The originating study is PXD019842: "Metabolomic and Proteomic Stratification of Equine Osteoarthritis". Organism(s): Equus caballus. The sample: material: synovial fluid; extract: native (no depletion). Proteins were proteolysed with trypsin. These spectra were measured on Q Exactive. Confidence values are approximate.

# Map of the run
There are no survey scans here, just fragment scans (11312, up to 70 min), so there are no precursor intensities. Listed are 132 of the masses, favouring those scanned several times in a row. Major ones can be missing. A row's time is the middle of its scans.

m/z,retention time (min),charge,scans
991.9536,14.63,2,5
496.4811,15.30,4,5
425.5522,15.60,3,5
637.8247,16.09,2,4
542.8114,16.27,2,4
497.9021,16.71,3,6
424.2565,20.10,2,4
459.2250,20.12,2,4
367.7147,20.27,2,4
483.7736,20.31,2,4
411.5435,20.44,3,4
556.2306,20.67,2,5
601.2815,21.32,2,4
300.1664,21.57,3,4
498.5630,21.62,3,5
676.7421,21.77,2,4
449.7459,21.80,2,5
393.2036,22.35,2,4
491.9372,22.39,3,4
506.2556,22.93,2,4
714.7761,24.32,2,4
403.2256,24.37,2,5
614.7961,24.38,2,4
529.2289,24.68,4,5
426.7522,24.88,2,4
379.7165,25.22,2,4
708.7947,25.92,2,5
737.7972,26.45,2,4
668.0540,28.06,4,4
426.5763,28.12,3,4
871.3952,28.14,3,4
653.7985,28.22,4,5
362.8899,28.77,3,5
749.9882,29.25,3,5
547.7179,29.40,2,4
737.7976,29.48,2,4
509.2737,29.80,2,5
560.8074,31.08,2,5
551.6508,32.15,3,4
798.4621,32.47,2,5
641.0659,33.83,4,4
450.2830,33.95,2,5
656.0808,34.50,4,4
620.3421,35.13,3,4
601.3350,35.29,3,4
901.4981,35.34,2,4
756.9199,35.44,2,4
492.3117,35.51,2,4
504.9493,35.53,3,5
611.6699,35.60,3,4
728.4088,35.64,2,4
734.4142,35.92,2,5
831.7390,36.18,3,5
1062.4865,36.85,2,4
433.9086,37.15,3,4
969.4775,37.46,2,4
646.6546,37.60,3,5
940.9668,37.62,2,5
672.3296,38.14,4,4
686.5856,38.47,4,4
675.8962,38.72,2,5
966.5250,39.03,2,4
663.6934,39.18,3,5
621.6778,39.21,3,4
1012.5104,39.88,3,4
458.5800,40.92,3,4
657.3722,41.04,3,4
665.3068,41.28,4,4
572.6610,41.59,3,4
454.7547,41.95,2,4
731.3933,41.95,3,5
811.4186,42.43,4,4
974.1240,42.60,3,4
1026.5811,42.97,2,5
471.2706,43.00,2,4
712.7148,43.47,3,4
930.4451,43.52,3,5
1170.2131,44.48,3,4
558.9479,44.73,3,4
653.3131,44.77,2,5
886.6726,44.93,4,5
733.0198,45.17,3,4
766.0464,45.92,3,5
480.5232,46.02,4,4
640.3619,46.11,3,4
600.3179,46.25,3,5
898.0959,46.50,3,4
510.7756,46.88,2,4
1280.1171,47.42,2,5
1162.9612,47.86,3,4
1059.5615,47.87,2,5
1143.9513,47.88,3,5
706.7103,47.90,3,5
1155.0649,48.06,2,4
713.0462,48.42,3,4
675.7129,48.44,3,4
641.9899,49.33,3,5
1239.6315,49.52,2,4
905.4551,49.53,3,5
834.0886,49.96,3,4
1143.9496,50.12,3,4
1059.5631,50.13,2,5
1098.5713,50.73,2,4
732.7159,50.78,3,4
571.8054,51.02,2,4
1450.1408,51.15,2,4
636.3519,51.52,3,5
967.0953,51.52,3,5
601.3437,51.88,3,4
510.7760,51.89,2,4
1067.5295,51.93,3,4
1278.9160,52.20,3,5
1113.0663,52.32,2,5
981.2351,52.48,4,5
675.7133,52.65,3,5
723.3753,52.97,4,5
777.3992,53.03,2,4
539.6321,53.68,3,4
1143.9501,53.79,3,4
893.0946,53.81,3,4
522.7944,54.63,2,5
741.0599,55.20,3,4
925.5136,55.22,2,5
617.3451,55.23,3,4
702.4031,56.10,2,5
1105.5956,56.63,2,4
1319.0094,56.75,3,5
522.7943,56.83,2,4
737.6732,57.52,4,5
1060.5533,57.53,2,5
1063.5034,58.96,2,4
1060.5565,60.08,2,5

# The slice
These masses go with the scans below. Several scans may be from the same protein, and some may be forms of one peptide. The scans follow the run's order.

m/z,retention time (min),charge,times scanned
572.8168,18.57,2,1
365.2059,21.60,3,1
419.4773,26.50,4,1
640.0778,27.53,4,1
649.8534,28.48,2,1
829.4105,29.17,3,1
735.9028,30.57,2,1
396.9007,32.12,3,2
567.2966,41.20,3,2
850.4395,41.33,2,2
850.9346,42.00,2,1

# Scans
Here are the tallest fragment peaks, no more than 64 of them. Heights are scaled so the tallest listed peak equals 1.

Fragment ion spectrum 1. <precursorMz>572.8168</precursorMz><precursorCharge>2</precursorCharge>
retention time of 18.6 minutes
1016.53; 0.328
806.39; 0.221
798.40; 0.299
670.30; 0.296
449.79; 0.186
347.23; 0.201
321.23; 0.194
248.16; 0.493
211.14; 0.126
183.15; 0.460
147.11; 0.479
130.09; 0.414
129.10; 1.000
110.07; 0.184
Peptide call: KPLNTEDVTK
Probability: 99%
Alternatives: none in contention
Annotated peaks: {"129.10": "y1-H2O", "130.09": "y1-NH3", "147.11": "y1", "183.15": "int(PL-CO)", "211.14": "int(PL)", "248.16": "y2", "321.23": "b3-H2O", "347.23": "y3", "670.30": "int(PLNTED)", "798.40": "b7", "806.39": "y7", "1016.53": "y9"}

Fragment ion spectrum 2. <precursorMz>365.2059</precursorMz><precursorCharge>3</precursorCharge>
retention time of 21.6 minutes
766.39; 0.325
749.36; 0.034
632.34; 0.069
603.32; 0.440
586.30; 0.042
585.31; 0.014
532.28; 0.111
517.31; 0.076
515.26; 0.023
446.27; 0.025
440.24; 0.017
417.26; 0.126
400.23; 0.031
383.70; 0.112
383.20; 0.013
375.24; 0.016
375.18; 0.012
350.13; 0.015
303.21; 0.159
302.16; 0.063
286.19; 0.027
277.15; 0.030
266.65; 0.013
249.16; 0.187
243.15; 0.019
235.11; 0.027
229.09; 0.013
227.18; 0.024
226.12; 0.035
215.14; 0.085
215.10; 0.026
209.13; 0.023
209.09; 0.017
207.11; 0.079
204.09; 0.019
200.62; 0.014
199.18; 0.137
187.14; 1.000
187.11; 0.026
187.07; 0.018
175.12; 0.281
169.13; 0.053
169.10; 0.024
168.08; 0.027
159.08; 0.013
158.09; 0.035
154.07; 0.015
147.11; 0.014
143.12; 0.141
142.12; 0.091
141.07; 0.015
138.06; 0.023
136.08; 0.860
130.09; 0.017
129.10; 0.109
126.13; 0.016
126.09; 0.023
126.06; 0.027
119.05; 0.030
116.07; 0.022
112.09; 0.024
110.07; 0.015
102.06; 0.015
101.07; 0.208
Peptide call: TLIYAN(+0.98)NKR
Probability: 99%
Alternatives: none in contention
Annotated peaks: {"112.09": "imm. R-NH3", "136.08": "imm. Y", "158.09": "y1-NH3", "159.08": "int(AN(+0.98)-CO)", "175.12": "y1", "187.07": "int(AN(+0.98))", "187.14": "a2", "199.18": "int(LI-CO)", "200.62": "y3-NH3++", "207.11": "int(YA-CO)", "209.13": "y3++", "215.14": "b2", "227.18": "int(LI)", "235.11": "int(YA)", "243.15": "int(NK)", "249.16": "int(IY-CO)", "266.65": "y4++", "277.15": "int(IY)", "286.19": "y2-NH3", "302.16": "y5++", "303.21": "y2", "350.13": "int(YAN(+0.98))", "375.18": "y6-NH3++", "383.70": "y6++", "400.23": "y3-NH3", "417.26": "y3", "440.24": "y7++", "515.26": "y4-NH3", "532.28": "y4", "586.30": "y5-NH3", "603.32": "y5", "749.36": "y6-NH3", "766.39": "y6"}

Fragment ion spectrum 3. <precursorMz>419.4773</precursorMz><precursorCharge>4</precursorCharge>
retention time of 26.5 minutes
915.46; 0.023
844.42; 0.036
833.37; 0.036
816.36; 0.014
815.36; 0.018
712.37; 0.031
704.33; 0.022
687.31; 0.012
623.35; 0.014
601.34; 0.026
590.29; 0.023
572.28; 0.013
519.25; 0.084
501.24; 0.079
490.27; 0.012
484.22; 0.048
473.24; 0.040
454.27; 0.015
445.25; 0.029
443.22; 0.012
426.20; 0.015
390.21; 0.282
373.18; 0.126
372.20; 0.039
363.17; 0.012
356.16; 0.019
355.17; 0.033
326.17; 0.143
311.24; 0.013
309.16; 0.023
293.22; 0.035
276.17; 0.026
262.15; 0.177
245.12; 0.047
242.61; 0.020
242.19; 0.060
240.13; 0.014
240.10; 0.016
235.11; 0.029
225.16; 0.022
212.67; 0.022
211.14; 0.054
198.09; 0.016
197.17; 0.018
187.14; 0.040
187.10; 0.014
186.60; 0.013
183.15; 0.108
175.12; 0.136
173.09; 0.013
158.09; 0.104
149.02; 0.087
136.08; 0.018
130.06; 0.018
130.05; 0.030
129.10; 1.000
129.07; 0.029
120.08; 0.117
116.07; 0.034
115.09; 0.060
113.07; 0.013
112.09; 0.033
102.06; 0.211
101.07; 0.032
Peptide call: LKPLDFKENAEQSR
Probability: 98%
Alternatives: none in contention
Annotated peaks: {"101.07": "imm. Q", "102.06": "imm. E", "112.09": "imm. R-NH3", "120.08": "imm. F", "158.09": "y1-NH3", "175.12": "y1", "186.60": "y3-H2O++", "187.10": "y3-NH3++", "225.16": "b2-NH3", "242.19": "b2", "245.12": "y2-NH3", "262.15": "y2", "311.24": "a3", "326.17": "int(PLD)", "372.20": "y3-H2O", "373.18": "y3-NH3", "390.21": "y3", "443.22": "int(KENA)", "454.27": "int(KPLD)", "473.24": "int(PLDF)", "501.24": "y4-H2O", "519.25": "y4", "572.28": "y5-H2O", "590.29": "y5", "601.34": "int(PLDFK)", "687.31": "y6-NH3", "704.33": "y6", "815.36": "y7-H2O", "816.36": "y7-NH3", "833.37": "y7"}

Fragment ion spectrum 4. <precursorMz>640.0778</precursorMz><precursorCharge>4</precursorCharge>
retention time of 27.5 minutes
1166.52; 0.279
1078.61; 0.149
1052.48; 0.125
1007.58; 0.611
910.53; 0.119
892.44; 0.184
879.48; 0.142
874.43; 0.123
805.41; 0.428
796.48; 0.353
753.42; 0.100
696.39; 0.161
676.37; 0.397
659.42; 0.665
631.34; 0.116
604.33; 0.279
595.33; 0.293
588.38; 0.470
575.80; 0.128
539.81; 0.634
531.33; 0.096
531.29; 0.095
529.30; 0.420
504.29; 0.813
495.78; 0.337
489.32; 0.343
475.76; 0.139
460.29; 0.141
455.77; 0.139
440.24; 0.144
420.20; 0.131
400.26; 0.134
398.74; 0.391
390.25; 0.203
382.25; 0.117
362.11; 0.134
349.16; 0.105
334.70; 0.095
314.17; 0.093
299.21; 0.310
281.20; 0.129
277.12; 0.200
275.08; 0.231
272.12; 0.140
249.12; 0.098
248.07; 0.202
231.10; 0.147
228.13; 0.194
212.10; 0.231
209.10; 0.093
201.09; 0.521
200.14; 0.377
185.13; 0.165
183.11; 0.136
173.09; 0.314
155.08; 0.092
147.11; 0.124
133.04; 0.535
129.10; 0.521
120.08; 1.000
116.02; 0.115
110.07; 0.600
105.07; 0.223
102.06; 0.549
Peptide call: KAVTEFESC(+57.02)NLAEAPNHAVVSRK
Probability: 99%
Alternatives: none in contention
Annotated peaks: {"102.06": "imm. E", "110.07": "imm. H", "120.08": "imm. F", "129.10": "y1-H2O", "133.04": "imm. C(cam)", "147.11": "y1", "173.09": "int(AE-CO)", "183.11": "b2-NH3", "185.13": "int(LA)", "200.14": "b2", "201.09": "int(AE)", "209.10": "int(HA)", "212.10": "int(PN)", "228.13": "int(NL)", "231.10": "int(TE)", "248.07": "int(SC(+57.02))", "249.12": "int(EF-CO)", "272.12": "int(AEA)", "275.08": "int(C(+57.02)N)", "277.12": "int(EF)", "281.20": "b3-H2O", "299.21": "b3", "314.17": "int(LAE)", "349.16": "int(PNH)", "362.11": "int(SC(+57.02)N)", "382.25": "b4-H2O", "390.25": "y3", "398.74": "y7++", "400.26": "b4", "420.20": "int(APNH)", "455.77": "y8++", "489.32": "y4", "495.78": "y9-NH3++", "504.29": "y9++", "529.30": "b5", "531.29": "y10-NH3++", "539.81": "y10++", "588.38": "y5", "595.33": "y11-H2O++", "604.33": "y11++", "631.34": "y12-NH3++", "659.42": "y6", "676.37": "b6", "696.39": "y13++", "753.42": "y14++", "796.48": "y7", "805.41": "b7", "874.43": "b8-H2O", "892.44": "b8", "910.53": "y8", "1007.58": "y9", "1052.48": "b9", "1078.61": "y10", "1166.52": "b10"}

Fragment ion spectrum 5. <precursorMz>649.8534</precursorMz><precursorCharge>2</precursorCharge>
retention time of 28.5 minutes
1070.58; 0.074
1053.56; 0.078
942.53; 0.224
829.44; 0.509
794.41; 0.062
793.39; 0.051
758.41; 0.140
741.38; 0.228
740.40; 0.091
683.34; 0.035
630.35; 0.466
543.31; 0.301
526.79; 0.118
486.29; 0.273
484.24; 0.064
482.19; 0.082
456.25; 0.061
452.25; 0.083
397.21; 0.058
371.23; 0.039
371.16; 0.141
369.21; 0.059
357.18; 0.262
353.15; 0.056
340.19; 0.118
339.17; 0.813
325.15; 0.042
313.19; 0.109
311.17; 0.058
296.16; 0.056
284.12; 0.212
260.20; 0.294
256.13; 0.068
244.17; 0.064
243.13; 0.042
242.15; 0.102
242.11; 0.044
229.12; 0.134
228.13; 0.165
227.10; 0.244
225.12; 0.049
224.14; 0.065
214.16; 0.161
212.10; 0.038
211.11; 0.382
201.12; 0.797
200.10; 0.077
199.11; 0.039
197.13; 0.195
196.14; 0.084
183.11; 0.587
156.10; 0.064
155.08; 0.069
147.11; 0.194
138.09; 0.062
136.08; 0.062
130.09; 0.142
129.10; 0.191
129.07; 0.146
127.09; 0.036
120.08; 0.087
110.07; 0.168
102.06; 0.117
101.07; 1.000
Peptide call: VEQIAAIAQELN
Probability: 55%
Alternatives: none in contention
Annotated peaks: {"101.07": "imm. Q", "102.06": "imm. E", "201.12": "a2", "211.11": "b2-H2O", "228.13": "y2-H2O", "229.12": "b2", "313.19": "int(QIA)", "339.17": "b3-H2O", "357.18": "b3", "452.25": "b4-H2O", "740.40": "y7-H2O", "741.38": "y7-NH3", "758.41": "y7", "829.44": "y8", "942.53": "y9", "1053.56": "b10", "1070.58": "y10"}

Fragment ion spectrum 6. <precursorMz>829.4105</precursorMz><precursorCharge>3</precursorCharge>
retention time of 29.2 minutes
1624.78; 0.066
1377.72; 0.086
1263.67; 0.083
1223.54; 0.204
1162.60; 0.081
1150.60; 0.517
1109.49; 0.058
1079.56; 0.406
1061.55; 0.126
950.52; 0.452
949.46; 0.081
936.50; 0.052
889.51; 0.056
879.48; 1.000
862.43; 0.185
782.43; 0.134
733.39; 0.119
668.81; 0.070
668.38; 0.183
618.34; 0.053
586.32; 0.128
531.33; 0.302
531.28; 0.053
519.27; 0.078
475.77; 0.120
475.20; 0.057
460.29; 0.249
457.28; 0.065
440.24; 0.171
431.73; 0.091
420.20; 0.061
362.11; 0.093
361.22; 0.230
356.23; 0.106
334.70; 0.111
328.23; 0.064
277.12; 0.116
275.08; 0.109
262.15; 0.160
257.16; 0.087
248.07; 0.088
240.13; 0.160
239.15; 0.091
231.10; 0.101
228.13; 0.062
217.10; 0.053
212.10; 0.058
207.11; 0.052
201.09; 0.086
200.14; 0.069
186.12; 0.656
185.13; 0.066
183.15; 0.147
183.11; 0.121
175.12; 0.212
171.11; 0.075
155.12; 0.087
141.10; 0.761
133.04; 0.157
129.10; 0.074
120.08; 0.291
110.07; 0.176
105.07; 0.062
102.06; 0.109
Peptide call: (+57.02)-KAVTEFESC(+57.02)NLAEAPNHAVVSR
Probability: 70%
Alternatives: none in contention
Annotated peaks: {"102.06": "imm. E", "110.07": "imm. H", "120.08": "imm. F", "133.04": "imm. C(cam)", "171.11": "int(AV)", "175.12": "y1", "185.13": "int(LA)", "186.12": "b1", "200.14": "int(NL-CO)", "201.09": "int(AE)", "212.10": "int(PN)", "228.13": "int(NL)", "231.10": "int(TE)", "239.15": "b2-H2O", "240.13": "b2-NH3", "248.07": "int(SC(+57.02))", "257.16": "b2", "262.15": "y2", "275.08": "int(C(+57.02)N)", "277.12": "int(EF)", "328.23": "a3", "334.70": "y6++", "356.23": "b3", "361.22": "y3", "362.11": "int(SC(+57.02)N)", "420.20": "int(APNH)", "440.24": "y8++", "457.28": "b4", "460.29": "y4", "475.20": "int(SC(+57.02)NL)", "475.77": "y9++", "519.27": "int(PNHAV)", "531.28": "y10-H2O++", "531.33": "y5", "586.32": "b5", "618.34": "int(PNHAVV)", "668.38": "y6", "668.81": "b11++", "733.39": "b6", "782.43": "y7", "862.43": "b7", "879.48": "y8", "949.46": "b8", "950.52": "y9", "1061.55": "y10-H2O", "1079.56": "y10", "1109.49": "b9", "1150.60": "y11", "1223.54": "b10", "1263.67": "y12", "1377.72": "y13", "1624.78": "y15"}

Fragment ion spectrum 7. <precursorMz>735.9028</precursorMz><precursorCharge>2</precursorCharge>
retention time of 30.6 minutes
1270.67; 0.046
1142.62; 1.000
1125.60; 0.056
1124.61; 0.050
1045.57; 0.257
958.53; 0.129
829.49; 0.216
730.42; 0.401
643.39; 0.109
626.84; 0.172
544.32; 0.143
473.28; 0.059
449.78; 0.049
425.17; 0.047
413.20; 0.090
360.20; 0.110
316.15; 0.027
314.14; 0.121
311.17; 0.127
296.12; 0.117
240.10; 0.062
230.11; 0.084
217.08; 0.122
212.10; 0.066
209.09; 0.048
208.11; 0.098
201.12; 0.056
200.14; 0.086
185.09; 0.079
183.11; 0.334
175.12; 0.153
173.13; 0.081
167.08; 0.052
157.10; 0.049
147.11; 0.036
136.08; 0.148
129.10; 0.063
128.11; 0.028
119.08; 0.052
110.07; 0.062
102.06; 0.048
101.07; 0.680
Peptide call: VTQPSEVSVALGQR
Probability: 99%
Alternatives: none in contention
Annotated peaks: {"101.07": "imm. Q", "102.06": "imm. E", "157.10": "int(PS-CO)", "167.08": "int(PS-H2O)", "173.13": "a2", "175.12": "y1", "183.11": "b2-H2O", "185.09": "int(PS)", "201.12": "b2", "212.10": "int(TQ-H2O)", "217.08": "int(SE)", "230.11": "int(TQ)", "296.12": "int(PSE-H2O)", "311.17": "b3-H2O", "314.14": "int(PSE)", "316.15": "int(SEV)", "360.20": "y3", "413.20": "int(PSEV)", "473.28": "y4", "544.32": "y5", "626.84": "y12-H2O++", "643.39": "y6", "730.42": "y7", "829.49": "y8", "958.53": "y9", "1045.57": "y10", "1124.61": "y11-H2O", "1125.60": "y11-NH3", "1142.62": "y11", "1270.67": "y12"}

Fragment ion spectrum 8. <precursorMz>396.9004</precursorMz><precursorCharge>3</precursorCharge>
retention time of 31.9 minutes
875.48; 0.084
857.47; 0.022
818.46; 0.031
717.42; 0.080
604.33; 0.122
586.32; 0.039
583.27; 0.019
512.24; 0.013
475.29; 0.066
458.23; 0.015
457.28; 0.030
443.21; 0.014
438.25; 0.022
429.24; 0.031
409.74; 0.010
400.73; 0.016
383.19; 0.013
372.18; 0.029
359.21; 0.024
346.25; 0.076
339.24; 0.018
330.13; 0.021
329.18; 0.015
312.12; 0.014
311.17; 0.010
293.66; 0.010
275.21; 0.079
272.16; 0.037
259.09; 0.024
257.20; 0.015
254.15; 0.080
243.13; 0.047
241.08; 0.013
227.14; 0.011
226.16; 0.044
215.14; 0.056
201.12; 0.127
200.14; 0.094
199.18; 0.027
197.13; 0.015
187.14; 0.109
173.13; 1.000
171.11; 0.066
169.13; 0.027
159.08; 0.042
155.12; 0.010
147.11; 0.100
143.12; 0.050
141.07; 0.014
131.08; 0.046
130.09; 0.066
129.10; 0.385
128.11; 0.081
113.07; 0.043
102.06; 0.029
Peptide call: SLLGTLEEAKK
Probability: 99%
Alternatives: none in contention
Annotated peaks: {"102.06": "imm. E", "129.10": "y1-H2O", "130.09": "y1-NH3", "131.08": "int(GT-CO)", "141.07": "int(GT-H2O)", "143.12": "int(LG-CO)", "147.11": "y1", "159.08": "int(GT)", "171.11": "int(LG)", "173.13": "a2", "187.14": "int(TL-CO)", "197.13": "int(TL-H2O)", "200.14": "int(AK)", "201.12": "b2", "215.14": "int(TL)", "241.08": "int(EE-H2O)", "243.13": "int(LE)", "254.15": "int(LGT-H2O)", "257.20": "y2-H2O", "259.09": "int(EE)", "272.16": "int(LGT)", "275.21": "y2", "293.66": "y5-H2O++", "311.17": "int(EAK-H2O)", "312.12": "int(EEA-H2O)", "329.18": "int(EAK)", "330.13": "int(EEA)", "346.25": "y3", "359.21": "y6++", "372.18": "int(LEE)", "400.73": "y7-H2O++", "409.74": "y7++", "429.24": "y8-H2O++", "438.25": "y8++", "443.21": "int(LEEA)", "457.28": "y4-H2O", "458.23": "int(EEAK)", "475.29": "y4", "586.32": "y5-H2O", "604.33": "y5", "717.42": "y6", "818.46": "y7", "857.47": "y8-H2O", "875.48": "y8"}

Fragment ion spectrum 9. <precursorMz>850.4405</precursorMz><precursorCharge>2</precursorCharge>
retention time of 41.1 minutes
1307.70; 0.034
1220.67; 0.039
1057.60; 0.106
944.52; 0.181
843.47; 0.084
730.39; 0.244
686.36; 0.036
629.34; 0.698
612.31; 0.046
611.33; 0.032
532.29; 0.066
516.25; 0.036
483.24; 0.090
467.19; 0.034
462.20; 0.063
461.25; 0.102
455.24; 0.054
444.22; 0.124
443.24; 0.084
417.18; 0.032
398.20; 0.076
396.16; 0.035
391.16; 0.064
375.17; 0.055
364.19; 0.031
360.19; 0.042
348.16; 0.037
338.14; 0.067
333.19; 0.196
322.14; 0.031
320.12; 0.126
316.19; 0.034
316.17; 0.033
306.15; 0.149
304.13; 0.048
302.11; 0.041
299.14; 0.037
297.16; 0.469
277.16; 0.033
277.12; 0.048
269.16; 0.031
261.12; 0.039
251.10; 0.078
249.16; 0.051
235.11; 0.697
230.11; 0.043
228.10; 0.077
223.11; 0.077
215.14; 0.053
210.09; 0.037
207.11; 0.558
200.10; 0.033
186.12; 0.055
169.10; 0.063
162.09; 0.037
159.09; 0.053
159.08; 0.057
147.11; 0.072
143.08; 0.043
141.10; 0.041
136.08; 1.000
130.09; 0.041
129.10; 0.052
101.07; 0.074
Peptide call: YAASSYLTLTPAQWK
Probability: 99%
Alternatives: none in contention
Annotated peaks: {"101.07": "imm. Q", "129.10": "y1-H2O", "130.09": "y1-NH3", "136.08": "imm. Y", "141.10": "int(PA-CO)", "143.08": "int(AA)", "147.11": "y1", "159.08": "int(AS)", "159.09": "imm. W", "169.10": "int(PA)", "200.10": "int(AQ)", "207.11": "a2", "215.14": "int(LT)", "223.11": "int(SY-CO)", "230.11": "int(AAS)", "235.11": "b2", "249.16": "int(YL-CO)", "251.10": "int(SY)", "277.16": "int(YL)", "297.16": "int(PAQ)", "306.15": "b3", "316.17": "y2-NH3", "316.19": "int(TLT)", "320.12": "int(SSY-H2O)", "333.19": "y2", "338.14": "int(SSY)", "364.19": "int(SYL)", "375.17": "b4-H2O", "398.20": "int(TPAQ)", "443.24": "y3-H2O", "444.22": "y3-NH3", "461.25": "y3", "462.20": "b5-H2O", "483.24": "int(PAQW)", "532.29": "y4", "612.31": "y5-NH3", "629.34": "y5", "730.39": "y6", "843.47": "y7", "944.52": "y8", "1057.60": "y9", "1220.67": "y10", "1307.70": "y11"}

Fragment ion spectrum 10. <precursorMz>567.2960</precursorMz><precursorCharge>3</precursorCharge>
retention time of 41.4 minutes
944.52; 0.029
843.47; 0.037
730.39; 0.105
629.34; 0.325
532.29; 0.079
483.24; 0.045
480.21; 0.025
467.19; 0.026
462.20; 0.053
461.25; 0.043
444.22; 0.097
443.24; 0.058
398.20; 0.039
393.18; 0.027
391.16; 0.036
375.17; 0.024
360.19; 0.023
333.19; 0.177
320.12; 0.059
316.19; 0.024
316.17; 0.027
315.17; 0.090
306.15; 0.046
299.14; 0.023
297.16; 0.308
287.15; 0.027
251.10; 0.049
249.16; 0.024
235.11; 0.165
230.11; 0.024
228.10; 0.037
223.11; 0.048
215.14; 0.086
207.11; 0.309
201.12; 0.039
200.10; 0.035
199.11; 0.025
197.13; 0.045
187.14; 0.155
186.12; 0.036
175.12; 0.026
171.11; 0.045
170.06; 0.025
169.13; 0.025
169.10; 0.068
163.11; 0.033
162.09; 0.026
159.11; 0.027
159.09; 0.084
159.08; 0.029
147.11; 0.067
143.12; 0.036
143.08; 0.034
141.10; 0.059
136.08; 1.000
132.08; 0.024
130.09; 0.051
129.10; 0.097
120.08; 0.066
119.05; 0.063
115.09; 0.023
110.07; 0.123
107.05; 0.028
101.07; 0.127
Same neutral mass as scan 9, in a different charge state and at about the same time. The peaks in common include that scan's y1, y2, y3, y4, y5, y6, y7 and y8.
Peptide call: YAASSYLTLTPAQWK
Probability: 99%
Alternatives: none in contention
Annotated peaks: {"101.07": "imm. Q", "115.09": "int(AA-CO)", "129.10": "y1-H2O", "130.09": "y1-NH3", "136.08": "imm. Y", "141.10": "int(PA-CO)", "143.08": "int(AA)", "147.11": "y1", "159.08": "int(AS)", "159.09": "imm. W", "169.10": "int(PA)", "171.11": "int(TP-CO)", "187.14": "int(LT-CO)", "197.13": "int(LT-H2O)", "199.11": "int(TP)", "200.10": "int(AQ)", "207.11": "a2", "215.14": "int(LT)", "223.11": "int(SY-CO)", "230.11": "int(AAS)", "235.11": "b2", "251.10": "int(SY)", "297.16": "int(PAQ)", "306.15": "b3", "315.17": "y5++", "316.17": "y2-NH3", "316.19": "int(TLT)", "333.19": "y2", "375.17": "b4-H2O", "393.18": "b4", "398.20": "int(TPAQ)", "443.24": "y3-H2O", "444.22": "y3-NH3", "461.25": "y3", "462.20": "b5-H2O", "480.21": "b5", "483.24": "int(PAQW)", "532.29": "y4", "629.34": "y5", "730.39": "y6", "843.47": "y7", "944.52": "y8"}

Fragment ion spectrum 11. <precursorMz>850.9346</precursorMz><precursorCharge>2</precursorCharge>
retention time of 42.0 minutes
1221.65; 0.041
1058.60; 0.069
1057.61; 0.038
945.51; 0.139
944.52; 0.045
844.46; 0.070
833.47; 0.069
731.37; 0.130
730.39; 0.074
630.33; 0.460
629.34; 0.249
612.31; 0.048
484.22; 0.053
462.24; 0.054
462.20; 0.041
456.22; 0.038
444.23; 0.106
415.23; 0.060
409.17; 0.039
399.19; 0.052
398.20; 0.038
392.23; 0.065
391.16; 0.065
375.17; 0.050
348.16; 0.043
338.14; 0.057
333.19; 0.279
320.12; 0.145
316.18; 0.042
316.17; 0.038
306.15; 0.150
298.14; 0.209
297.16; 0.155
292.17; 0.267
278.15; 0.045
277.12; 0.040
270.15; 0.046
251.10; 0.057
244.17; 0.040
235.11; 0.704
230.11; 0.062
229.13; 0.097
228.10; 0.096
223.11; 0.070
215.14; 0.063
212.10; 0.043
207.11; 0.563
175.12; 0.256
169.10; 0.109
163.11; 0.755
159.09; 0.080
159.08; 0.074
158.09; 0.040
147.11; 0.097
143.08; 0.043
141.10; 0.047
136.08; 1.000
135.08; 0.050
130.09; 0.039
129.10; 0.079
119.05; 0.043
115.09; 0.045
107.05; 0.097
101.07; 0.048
Against scan 9, the neutral mass is about 0.99 Da heavier. The peaks in common include that scan's b2, b3, y1 and y2. Moved by the same mass: scan 9's y3 to 462.24, y5 to 630.33, y6 to 731.37, y7 to 844.46, y8 to 945.51.
Peptide call: YAASSYLTLTPAQ(+0.98)WK
Probability: 99%
Alternatives: none in contention
Annotated peaks: {"115.09": "int(AA-CO)", "129.10": "y1-H2O", "130.09": "y1-NH3", "136.08": "imm. Y", "141.10": "int(PA-CO)", "143.08": "int(AA)", "147.11": "y1", "159.08": "int(AS)", "159.09": "imm. W", "169.10": "int(PA)", "207.11": "a2", "212.10": "int(AAS-H2O)", "215.14": "int(LT)", "223.11": "int(SY-CO)", "230.11": "int(AAS)", "235.11": "b2", "251.10": "int(SY)", "270.15": "int(TPA)", "298.14": "int(PAQ(+0.98))", "306.15": "b3", "316.17": "y2-NH3", "316.18": "int(TLT)", "320.12": "int(SSY-H2O)", "333.19": "y2", "338.14": "int(SSY)", "375.17": "b4-H2O", "399.19": "int(TPAQ(+0.98))", "409.17": "int(ASSY)", "444.23": "y3-H2O", "462.20": "b5-H2O", "462.24": "y3", "484.22": "int(PAQ(+0.98)W)", "630.33": "y5", "731.37": "y6", "844.46": "y7", "945.51": "y8", "1058.60": "y9", "1221.65": "y10"}

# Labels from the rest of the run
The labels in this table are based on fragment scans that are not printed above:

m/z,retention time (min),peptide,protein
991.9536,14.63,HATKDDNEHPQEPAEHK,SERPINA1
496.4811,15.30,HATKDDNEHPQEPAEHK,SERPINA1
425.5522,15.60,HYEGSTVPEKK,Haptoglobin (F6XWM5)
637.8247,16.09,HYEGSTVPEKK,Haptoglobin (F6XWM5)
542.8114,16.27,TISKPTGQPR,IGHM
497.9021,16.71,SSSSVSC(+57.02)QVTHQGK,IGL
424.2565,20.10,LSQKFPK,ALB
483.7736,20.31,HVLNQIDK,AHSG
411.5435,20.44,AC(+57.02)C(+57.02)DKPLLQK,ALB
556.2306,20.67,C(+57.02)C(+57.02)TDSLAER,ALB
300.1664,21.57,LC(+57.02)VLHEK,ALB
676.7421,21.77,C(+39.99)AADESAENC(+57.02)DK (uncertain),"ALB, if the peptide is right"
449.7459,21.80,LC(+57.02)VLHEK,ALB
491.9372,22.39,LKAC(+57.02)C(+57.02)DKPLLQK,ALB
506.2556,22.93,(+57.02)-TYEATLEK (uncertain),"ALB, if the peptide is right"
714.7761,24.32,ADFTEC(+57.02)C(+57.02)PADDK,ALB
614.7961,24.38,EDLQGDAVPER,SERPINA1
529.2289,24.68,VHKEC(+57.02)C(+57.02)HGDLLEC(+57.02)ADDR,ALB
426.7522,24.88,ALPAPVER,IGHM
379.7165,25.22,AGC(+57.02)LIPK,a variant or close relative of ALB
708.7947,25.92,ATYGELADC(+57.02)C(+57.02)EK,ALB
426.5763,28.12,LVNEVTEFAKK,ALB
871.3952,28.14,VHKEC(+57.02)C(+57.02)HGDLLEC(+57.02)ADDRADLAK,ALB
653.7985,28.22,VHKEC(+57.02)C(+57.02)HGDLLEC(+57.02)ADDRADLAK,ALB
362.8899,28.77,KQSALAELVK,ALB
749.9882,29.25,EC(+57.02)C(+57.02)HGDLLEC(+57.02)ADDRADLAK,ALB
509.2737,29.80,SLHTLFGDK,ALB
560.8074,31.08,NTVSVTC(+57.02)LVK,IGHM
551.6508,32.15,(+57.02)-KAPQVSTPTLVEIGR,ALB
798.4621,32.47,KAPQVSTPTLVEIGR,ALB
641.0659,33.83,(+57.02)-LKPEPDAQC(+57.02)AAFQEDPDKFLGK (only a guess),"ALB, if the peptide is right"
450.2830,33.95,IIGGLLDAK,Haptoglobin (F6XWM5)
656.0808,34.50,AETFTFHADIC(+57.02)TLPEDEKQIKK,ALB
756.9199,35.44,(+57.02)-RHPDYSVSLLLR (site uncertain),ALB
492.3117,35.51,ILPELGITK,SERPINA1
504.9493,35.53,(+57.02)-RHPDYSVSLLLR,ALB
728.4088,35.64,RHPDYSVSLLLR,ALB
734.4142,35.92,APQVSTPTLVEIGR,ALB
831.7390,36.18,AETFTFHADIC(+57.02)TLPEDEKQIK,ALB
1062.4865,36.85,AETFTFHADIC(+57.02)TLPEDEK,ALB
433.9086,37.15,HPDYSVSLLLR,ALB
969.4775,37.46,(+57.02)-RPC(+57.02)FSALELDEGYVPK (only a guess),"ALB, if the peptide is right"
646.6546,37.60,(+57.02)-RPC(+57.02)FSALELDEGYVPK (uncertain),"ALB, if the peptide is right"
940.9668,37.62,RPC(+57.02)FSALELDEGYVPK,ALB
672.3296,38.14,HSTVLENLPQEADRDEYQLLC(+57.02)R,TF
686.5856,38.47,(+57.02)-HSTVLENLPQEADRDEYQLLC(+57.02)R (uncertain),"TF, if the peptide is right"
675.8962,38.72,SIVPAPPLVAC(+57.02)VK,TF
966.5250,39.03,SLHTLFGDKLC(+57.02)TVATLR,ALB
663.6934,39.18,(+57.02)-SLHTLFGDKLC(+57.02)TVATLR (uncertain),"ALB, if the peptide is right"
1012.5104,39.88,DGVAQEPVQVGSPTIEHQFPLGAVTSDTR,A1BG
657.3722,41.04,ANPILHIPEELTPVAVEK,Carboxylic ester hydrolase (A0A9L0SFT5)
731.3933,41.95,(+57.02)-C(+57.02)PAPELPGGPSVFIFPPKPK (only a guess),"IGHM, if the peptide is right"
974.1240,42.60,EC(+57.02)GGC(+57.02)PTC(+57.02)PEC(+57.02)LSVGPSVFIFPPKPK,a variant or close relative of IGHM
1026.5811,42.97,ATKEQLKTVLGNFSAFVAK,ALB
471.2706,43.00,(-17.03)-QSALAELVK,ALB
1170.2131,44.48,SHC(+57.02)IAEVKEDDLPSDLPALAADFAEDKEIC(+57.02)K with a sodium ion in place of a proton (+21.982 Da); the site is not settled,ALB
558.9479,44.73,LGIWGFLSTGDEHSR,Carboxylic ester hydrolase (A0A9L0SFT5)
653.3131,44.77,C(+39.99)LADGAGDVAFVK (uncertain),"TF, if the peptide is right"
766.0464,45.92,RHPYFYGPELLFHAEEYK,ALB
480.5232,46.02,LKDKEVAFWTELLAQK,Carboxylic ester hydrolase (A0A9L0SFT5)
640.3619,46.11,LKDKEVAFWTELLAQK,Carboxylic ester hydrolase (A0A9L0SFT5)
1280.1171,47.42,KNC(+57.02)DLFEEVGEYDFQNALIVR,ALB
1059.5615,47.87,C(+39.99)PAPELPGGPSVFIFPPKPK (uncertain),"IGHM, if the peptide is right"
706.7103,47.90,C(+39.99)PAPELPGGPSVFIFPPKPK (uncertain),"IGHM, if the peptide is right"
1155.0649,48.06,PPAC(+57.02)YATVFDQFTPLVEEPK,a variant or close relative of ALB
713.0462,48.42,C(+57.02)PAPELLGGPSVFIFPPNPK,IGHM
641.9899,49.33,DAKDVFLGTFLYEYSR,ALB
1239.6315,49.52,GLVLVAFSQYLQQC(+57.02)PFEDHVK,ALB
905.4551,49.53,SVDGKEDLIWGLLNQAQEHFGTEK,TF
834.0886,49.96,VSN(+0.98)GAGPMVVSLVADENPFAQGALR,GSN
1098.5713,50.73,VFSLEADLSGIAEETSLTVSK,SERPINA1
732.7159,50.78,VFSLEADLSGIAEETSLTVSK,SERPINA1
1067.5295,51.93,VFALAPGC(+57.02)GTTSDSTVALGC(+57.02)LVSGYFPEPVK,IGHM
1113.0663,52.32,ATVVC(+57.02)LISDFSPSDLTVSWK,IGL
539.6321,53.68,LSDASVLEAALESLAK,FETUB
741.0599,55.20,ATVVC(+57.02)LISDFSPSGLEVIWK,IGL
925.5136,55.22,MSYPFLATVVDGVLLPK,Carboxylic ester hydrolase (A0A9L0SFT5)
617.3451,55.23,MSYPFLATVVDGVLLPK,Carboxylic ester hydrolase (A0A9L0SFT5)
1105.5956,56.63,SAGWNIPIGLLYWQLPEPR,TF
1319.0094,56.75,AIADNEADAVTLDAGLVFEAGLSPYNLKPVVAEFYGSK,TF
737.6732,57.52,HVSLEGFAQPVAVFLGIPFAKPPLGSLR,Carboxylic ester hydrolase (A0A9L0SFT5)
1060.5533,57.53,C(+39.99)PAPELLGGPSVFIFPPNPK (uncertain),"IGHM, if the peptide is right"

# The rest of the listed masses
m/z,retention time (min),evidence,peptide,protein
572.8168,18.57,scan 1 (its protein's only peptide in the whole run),KPLNTEDVTK,F13A1 (rests on one peptide)
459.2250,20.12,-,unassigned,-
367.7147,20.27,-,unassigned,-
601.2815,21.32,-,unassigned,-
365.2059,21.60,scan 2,TLIYAN(+0.98)NKR,a variant or close relative of IGL
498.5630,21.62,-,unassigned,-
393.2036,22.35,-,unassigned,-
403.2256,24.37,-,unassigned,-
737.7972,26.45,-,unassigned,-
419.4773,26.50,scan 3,LKPLDFKENAEQSR,SERPINC1
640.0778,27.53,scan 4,KAVTEFESC(+57.02)NLAEAPNHAVVSRK,Transferrin (O97678)
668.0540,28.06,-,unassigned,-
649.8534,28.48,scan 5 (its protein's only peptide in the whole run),VEQIAAIAQELN (uncertain),"ACTN1, if the peptide is right (rests on one peptide)"
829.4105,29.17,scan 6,(+57.02)-KAVTEFESC(+57.02)NLAEAPNHAVVSR (uncertain),"Transferrin (O97678), if the peptide is right"
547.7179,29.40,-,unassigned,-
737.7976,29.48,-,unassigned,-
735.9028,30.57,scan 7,VTQPSEVSVALGQR,a variant or close relative of IGL
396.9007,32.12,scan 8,SLLGTLEEAKK,CLU
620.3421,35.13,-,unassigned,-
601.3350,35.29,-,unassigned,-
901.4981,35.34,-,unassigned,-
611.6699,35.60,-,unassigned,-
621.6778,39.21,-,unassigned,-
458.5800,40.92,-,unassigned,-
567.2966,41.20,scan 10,YAASSYLTLTPAQWK,a variant or close relative of IGL
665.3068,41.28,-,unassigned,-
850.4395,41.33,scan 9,YAASSYLTLTPAQWK,a variant or close relative of IGL
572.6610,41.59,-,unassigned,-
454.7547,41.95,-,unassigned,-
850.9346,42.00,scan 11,YAASSYLTLTPAQ(+0.98)WK,a variant or close relative of IGL
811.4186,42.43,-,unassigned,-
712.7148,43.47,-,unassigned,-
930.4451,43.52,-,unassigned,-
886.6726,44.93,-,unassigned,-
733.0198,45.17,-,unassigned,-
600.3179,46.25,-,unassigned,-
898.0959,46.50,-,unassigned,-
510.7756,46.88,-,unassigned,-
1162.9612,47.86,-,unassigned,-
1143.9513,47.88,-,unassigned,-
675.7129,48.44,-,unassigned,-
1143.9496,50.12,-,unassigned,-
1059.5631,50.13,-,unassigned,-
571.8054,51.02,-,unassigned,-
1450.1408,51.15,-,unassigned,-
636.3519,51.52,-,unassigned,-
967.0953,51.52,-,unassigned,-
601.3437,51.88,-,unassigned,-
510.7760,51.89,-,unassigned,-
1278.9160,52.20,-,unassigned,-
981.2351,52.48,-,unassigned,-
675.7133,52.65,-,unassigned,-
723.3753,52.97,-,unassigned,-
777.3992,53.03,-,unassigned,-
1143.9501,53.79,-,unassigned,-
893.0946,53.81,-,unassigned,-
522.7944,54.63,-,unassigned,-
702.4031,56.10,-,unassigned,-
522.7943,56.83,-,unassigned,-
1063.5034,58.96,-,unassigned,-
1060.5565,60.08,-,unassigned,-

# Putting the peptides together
- Scans 2, 7, 9, 10 and 11: 3 peptides of Immmunoglobulin lambda light chain variable region (IGL, A0A0A1E981) or of its close relatives.